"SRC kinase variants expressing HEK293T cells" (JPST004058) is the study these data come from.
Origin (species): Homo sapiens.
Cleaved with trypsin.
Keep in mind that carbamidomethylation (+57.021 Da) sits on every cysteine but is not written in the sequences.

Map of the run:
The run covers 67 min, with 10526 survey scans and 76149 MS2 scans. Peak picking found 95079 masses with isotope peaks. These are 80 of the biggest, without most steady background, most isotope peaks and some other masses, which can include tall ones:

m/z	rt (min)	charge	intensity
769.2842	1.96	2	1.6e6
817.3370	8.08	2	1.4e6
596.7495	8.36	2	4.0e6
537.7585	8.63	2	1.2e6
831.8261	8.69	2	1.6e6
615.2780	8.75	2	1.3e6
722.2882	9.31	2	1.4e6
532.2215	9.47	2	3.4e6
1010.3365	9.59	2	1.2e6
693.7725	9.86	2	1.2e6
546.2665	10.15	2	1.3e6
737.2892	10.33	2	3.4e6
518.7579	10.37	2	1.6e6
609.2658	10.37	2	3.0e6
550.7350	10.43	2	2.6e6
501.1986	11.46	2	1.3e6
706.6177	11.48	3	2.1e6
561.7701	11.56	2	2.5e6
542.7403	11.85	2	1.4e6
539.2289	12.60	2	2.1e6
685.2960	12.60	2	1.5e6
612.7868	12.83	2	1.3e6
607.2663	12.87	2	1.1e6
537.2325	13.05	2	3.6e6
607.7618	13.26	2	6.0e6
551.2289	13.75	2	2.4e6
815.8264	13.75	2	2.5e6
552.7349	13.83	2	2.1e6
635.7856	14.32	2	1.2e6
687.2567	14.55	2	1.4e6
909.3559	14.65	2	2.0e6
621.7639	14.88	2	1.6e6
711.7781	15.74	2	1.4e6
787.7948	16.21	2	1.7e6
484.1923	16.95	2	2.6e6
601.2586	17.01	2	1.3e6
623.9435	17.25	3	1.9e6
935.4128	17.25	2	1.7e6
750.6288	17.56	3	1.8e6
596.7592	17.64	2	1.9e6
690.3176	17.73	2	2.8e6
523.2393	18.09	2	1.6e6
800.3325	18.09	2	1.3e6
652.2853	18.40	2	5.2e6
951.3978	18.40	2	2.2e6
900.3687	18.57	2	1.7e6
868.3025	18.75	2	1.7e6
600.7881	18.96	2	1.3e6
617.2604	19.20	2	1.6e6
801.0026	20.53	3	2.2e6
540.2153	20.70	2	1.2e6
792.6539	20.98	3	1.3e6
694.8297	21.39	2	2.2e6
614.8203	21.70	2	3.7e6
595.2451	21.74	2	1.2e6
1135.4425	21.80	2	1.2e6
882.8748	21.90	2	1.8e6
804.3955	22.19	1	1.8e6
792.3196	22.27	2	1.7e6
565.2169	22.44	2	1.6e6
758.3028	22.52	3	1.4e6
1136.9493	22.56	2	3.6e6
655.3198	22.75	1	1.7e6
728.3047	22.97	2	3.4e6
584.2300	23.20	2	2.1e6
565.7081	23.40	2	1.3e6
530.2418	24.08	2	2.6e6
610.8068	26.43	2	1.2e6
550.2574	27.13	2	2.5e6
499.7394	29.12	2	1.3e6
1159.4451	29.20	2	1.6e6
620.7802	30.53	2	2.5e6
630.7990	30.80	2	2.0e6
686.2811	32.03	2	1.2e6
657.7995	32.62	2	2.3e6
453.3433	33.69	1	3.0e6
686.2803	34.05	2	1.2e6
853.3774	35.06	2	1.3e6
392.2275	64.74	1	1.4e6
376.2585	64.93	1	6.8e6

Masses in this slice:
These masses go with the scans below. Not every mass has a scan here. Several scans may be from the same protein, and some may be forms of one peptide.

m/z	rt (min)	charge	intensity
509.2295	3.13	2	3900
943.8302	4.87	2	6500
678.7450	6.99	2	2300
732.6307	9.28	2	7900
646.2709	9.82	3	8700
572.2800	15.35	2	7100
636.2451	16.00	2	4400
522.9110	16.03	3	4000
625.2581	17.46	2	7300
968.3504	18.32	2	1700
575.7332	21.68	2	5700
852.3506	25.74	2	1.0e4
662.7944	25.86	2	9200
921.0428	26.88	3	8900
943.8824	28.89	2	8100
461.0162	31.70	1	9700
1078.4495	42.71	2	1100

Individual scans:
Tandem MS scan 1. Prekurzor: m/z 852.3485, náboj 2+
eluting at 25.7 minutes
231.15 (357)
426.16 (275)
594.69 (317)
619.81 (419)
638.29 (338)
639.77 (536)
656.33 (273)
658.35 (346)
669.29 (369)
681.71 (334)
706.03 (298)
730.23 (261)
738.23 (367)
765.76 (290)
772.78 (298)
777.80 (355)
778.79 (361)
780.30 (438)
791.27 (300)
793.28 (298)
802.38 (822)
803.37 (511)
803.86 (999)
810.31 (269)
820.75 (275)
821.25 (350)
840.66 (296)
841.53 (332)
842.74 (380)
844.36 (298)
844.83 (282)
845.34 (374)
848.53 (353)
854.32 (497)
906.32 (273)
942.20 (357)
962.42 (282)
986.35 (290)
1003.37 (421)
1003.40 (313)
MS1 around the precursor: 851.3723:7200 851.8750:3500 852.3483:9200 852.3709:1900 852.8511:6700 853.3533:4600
Best candidate: [-17.0265]-QQEGFKPNY[+79.9663]MENR - 90%
From: Paraspeckle component 1 (PSPC1, Q8WXF1)
Interpreted peaks:
ion	m/z
y6+	906.32
y7+	1003.37
y9++	639.77
b4+	426.16
y7-NH3+	986.35
parent-H3PO4++	803.37

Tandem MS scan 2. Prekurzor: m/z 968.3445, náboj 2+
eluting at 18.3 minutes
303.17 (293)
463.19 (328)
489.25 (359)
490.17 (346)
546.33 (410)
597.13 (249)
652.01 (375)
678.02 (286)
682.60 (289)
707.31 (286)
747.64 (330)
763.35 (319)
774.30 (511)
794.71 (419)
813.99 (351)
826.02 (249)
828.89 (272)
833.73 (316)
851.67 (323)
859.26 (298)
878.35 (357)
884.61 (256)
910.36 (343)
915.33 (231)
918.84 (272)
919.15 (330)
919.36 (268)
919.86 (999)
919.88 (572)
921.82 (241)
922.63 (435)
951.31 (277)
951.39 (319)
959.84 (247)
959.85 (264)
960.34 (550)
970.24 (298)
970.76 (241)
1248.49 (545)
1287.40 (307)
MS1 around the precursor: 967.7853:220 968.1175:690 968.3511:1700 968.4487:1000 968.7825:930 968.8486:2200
Best candidate: DGTDTSQS[+79.9663]GEDGGCWQR - 60% or DGTDTS[+79.9663]QSGEDGGCWQR - 25%
From: Bromodomain-containing protein 7 (BRD7, Q9NPI1)
Interpreted peaks (first sequence):
ion	m/z
y2+	303.17
y3+	489.25
y7+	878.35
b5+	490.17
b13+	1287.40
b8-H3PO4+	774.30
b10-H3PO4+	960.34
parent-H3PO4++	919.36
parent-NH3++	959.84

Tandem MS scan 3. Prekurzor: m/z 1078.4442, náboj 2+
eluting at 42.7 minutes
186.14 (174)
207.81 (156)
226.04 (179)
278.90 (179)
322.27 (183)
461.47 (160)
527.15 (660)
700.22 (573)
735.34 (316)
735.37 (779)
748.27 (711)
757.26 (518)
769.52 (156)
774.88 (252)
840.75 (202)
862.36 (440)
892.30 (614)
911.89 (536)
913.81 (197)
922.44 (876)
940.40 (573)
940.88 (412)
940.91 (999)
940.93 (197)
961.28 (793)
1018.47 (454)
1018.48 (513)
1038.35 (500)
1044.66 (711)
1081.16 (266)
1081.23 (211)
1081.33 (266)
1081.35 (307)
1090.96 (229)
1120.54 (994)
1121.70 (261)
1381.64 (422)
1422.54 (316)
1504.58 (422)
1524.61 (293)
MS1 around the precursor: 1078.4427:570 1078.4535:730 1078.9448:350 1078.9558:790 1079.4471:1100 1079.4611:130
Best candidate: no reliable match

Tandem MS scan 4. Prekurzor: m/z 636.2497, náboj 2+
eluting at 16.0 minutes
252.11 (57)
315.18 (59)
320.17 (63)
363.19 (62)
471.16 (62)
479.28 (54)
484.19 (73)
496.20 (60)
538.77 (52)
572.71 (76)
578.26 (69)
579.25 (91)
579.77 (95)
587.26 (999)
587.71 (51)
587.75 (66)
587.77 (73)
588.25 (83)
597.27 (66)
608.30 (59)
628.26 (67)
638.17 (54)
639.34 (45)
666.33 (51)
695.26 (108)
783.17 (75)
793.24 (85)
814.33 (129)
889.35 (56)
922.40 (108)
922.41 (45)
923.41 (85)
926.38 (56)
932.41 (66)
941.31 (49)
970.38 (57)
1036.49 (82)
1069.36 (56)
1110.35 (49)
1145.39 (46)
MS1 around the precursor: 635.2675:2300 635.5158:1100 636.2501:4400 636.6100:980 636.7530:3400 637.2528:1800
Best candidate: HNMS[+79.9663]GGEFQGK - 99%
From: Mediator of RNA polymerase II transcription subunit 1 (MED1, Q15648)
Interpreted peaks:
ion	m/z
y5+	608.30
y8+	889.35
b2+	252.11
b7+	793.24
y9-H3PO4+	922.41
b7-H3PO4+	695.26
b9-H3PO4+	970.38
parent-H3PO4++	587.26

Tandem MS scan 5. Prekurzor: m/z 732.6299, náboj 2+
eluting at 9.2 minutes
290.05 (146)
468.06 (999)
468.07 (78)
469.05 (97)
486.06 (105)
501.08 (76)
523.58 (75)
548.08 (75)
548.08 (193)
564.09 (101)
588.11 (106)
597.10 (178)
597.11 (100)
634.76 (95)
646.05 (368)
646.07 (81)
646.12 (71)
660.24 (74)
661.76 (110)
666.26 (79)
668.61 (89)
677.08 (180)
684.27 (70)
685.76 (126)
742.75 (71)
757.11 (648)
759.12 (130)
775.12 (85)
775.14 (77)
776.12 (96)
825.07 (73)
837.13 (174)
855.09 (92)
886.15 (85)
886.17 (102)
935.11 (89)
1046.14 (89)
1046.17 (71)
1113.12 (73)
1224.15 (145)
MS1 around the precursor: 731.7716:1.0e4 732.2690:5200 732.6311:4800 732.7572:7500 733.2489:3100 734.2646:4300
Best candidate: no reliable match

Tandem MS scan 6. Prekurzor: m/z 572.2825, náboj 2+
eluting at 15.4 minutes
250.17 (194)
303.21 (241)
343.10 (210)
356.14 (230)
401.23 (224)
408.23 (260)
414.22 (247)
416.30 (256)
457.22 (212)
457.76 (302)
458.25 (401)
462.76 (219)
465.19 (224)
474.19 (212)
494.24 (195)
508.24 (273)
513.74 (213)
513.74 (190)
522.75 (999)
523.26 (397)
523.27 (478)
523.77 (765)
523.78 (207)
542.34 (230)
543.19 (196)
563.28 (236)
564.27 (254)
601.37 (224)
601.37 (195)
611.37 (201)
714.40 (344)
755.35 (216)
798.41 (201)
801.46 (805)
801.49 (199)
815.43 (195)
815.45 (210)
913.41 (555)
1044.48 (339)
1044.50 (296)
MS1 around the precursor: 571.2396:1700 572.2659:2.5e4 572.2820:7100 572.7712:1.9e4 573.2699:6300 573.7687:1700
Best candidate: VY[+79.9663]AENAIRK - 99%
From: Charged multivesicular body protein 1a (CHMP1A, Q9HD42)
Interpreted peaks:
ion	m/z
y2+	303.21
y3+	416.30
y5+	601.37
y7+	801.46
y7++	401.23
y8+	1044.48
y8++	522.75
b2+	343.10
b4+	543.19
y8-H2O++	513.74
parent-H2O++	563.28

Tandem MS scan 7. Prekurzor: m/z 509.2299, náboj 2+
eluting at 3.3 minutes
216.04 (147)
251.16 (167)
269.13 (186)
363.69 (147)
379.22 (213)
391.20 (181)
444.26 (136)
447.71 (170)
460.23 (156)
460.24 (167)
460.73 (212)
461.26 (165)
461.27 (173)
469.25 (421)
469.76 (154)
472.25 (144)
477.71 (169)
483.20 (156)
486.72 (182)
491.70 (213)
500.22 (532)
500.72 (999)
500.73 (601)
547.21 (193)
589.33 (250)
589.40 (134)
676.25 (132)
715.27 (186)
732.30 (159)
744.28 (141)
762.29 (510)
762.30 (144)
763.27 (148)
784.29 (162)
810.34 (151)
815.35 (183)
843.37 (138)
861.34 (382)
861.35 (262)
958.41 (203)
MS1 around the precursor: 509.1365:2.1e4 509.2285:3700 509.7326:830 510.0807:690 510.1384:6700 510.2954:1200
Best candidate: RVSEY[+79.9663]QR - 98%
From: Ribonucleoside-diphosphate reductase subunit M2 B (RRM2B, Q7LG56)
Interpreted peaks:
ion	m/z
y5+	762.29
y6+	861.35
b4+	472.25
b5+	715.27
y5-H2O+	744.28
a4+	444.26
parent-H3PO4++	460.24
parent-H2O++	500.22
parent-NH3++	500.72
imm Y(ph)	216.04

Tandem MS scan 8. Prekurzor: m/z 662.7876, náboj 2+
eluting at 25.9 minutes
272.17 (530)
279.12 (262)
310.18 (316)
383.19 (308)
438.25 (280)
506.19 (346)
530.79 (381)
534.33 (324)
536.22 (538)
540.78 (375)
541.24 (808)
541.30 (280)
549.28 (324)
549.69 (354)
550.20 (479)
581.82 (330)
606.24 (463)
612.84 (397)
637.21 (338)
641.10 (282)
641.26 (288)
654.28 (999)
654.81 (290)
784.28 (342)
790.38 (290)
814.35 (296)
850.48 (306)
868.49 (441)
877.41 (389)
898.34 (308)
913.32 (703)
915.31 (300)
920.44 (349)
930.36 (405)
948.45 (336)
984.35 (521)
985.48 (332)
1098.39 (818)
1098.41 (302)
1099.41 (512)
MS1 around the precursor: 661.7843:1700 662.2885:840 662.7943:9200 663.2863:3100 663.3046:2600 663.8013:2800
Best candidate: LINAEY[+79.9663]ACYK - 99%
From: Rap1 GTPase-activating protein 1 (RAP1GAP, P47736)
Interpreted peaks:
ion	m/z
y2+	310.18
y4+	541.24
y5+	784.28
y6+	913.32
y7+	984.35
y8+	1098.39
y8++	549.69
y9++	606.24
b5+	541.30
parent-NH3++	654.28

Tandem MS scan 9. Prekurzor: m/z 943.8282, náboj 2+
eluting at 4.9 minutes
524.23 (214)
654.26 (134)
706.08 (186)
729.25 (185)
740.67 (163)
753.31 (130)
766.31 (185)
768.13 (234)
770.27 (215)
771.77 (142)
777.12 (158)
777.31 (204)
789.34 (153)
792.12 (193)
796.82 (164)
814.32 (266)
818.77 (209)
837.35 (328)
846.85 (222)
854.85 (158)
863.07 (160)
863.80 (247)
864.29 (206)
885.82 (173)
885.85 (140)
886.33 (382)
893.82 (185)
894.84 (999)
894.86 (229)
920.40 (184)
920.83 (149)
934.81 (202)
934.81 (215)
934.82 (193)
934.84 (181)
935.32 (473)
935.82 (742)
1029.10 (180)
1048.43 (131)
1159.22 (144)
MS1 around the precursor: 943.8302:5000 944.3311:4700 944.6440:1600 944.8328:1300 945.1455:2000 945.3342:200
Best candidate: unassigned

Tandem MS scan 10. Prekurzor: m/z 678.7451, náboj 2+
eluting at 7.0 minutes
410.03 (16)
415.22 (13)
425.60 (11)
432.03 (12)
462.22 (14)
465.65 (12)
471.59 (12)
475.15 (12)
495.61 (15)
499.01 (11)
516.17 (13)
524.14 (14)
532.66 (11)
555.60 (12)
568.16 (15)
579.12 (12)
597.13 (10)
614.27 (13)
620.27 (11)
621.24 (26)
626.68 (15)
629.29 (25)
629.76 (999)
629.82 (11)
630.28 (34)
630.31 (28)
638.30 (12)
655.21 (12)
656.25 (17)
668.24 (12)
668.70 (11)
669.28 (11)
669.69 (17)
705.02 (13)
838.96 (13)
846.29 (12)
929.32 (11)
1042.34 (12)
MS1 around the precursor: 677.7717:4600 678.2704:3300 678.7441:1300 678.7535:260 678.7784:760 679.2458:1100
Best candidate: ENQIY[+79.9663]S[+79.9663]ADEK - 60%
From: NF-kappa-B-activating protein (NKAP, Q8N5F7) (or a close relative), if the peptide is right
Interpreted peaks:
ion	m/z
y4+	462.22
parent-H3PO4++	629.76

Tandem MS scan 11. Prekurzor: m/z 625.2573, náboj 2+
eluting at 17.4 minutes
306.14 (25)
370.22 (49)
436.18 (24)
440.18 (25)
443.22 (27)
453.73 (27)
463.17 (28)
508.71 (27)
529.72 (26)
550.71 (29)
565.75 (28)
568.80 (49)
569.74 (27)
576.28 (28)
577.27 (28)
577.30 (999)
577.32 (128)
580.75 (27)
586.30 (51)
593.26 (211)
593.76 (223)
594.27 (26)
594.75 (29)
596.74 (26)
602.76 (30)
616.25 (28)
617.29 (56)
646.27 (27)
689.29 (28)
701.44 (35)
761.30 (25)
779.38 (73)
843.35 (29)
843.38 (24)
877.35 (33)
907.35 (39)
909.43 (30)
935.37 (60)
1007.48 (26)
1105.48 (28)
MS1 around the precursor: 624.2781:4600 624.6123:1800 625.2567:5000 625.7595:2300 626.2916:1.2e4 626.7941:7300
Best candidate: SFAHCASVY[+79.9663]K - 55%
From: Mitochondrial Rho GTPase 2 (RHOT2, Q8IXI1), if the peptide is right
Interpreted peaks:
ion	m/z
b3+	306.14
b7+	761.30
parent-H3PO4++	576.28
parent-H2O++	616.25

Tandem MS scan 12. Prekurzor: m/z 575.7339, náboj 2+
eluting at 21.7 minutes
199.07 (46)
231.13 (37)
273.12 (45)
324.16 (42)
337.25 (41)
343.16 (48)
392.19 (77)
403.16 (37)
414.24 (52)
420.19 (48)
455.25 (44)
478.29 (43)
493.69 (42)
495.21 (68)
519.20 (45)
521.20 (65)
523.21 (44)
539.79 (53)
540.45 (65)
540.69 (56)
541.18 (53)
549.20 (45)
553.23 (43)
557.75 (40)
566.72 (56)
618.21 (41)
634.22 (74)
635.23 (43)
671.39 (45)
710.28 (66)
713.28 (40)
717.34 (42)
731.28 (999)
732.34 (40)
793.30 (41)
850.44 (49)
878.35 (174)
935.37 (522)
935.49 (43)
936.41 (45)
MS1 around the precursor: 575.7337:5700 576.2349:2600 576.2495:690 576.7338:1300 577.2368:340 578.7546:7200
Best candidate: SQGFPDTY[+79.9663]R - 99%
From: DNA (cytosine-5)-methyltransferase 1 (DNMT1, P26358)
Interpreted peaks:
ion	m/z
y3+	519.20
y4+	634.22
y5+	731.28
y6+	878.35
y7+	935.37
b3+	273.12
b4+	420.19
y8-H2O++	523.21
b2-NH3+	199.07
b4-NH3+	403.16
a4+	392.19
parent-H2O++	566.72

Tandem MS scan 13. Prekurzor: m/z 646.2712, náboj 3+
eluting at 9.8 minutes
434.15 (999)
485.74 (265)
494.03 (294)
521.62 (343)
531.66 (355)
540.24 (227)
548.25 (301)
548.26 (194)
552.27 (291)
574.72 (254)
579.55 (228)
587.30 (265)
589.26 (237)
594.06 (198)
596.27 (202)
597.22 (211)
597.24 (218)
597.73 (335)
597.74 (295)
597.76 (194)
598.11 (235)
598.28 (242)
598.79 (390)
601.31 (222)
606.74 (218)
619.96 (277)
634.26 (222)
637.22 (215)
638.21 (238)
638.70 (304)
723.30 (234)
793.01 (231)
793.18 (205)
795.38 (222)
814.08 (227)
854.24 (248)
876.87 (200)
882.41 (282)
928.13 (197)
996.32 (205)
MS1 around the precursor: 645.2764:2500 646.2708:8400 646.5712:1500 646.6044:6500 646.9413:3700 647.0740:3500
Best candidate: PSSHSQY[+79.9663]TSSGSVSSSGSK - 50%
From: Mediator of RNA polymerase II transcription subunit 1 (MED1, Q15648), if the peptide is right
Interpreted peaks:
ion	m/z
y6+	552.27
y9+	795.38
y10+	882.41
y17++	876.87
b7++	434.15

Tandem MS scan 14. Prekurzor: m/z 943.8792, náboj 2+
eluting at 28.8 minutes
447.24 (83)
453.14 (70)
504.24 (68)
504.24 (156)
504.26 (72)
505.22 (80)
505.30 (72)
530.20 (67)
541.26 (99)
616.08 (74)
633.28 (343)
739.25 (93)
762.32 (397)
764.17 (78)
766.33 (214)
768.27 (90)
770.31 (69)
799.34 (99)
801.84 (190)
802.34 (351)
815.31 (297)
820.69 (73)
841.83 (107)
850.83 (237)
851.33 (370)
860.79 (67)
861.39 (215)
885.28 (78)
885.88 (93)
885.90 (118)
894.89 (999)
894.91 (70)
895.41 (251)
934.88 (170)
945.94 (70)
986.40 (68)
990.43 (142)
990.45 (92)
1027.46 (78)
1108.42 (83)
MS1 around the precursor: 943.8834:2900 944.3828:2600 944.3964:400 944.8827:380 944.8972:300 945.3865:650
Best candidate: SVAVS[+79.9663]DEEEVEEEAER - 99%
From: ATPase MORC2 (MORC2, Q9Y6X9)
Interpreted peaks:
ion	m/z
y4+	504.24
y5+	633.28
y6+	762.32
y7+	861.39
y8+	990.43
y13++	815.31
y14++	850.83
b7+	768.27
y13-H3PO4++	766.33
y14-H3PO4++	801.84
y14-H2O++	841.83
b6-H3PO4+	541.26
b8-H3PO4+	799.34
b10-H3PO4+	1027.46
parent-H3PO4++	894.89
parent-H2O++	934.88
internal AVS[+79.9663]D	453.14
y14-H3PO4++ 13C	802.34
y14++ 13C	851.33

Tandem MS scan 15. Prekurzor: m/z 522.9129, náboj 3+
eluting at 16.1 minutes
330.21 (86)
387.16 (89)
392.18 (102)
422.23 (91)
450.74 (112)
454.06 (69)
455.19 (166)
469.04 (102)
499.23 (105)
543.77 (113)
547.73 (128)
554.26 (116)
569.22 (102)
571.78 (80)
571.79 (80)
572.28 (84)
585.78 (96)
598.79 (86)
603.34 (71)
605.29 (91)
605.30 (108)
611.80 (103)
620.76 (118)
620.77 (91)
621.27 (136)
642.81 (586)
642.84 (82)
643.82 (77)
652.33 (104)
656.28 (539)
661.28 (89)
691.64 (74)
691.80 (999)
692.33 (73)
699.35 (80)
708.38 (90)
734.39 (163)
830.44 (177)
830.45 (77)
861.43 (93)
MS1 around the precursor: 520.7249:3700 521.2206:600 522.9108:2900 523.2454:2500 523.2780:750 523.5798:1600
Best candidate: ALAAGADS[+79.9663]PKTEEAR - 99%
From: TBC1 domain family member 10B (TBC1D10B, Q4KMP7)
Interpreted peaks:
ion	m/z
y5+	605.29
y7+	830.44
y8++	499.23
y11++	620.76
y12++	656.28
y13++	691.80
b13++	661.28
y9-H2O++	547.73
y11-H3PO4++	571.78
y13-H3PO4++	642.81
y14-H3PO4++	699.35
y11-H3PO4++ 13C	572.28

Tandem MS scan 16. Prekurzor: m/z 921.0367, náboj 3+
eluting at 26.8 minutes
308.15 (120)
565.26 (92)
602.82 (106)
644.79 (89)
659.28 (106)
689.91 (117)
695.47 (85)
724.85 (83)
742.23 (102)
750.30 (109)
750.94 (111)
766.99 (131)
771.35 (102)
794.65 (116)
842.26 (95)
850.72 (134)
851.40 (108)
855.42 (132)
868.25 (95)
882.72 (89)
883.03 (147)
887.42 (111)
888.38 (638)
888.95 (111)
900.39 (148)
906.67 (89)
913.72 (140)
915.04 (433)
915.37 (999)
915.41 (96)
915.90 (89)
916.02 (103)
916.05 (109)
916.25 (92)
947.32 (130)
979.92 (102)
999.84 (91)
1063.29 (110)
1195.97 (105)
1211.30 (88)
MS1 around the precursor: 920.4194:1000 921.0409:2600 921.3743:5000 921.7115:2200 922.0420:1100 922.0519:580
Best candidate: unidentified

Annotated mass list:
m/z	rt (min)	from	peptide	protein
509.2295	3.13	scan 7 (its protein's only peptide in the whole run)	RVSEY[+79.9663]QR	RRM2B (rests on one peptide)
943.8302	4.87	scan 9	not assigned	-
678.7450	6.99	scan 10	ENQIY[+79.9663]S[+79.9663]ADEK (uncertain)	NKAP (or a close relative), if the peptide is right
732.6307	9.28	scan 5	not assigned	-
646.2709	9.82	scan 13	PSSHSQY[+79.9663]TSSGSVSSSGSK (uncertain)	MED1, if the peptide is right
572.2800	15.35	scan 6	VY[+79.9663]AENAIRK	CHMP1A
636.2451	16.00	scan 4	HNMS[+79.9663]GGEFQGK	MED1
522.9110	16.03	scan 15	ALAAGADS[+79.9663]PKTEEAR	TBC1D10B
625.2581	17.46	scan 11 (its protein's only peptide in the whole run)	SFAHCASVY[+79.9663]K (uncertain)	RHOT2, if the peptide is right (rests on one peptide)
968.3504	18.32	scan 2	DGTDTSQS[+79.9663]GEDGGCWQR (site uncertain)	BRD7
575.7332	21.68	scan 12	SQGFPDTY[+79.9663]R	DNMT1
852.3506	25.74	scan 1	[-17.0265]-QQEGFKPNY[+79.9663]MENR	PSPC1
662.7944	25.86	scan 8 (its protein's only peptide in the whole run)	LINAEY[+79.9663]ACYK	RAP1GAP (rests on one peptide)
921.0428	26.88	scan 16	not assigned	-
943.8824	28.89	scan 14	SVAVS[+79.9663]DEEEVEEEAER	MORC2
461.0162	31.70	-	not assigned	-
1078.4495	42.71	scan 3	not assigned	-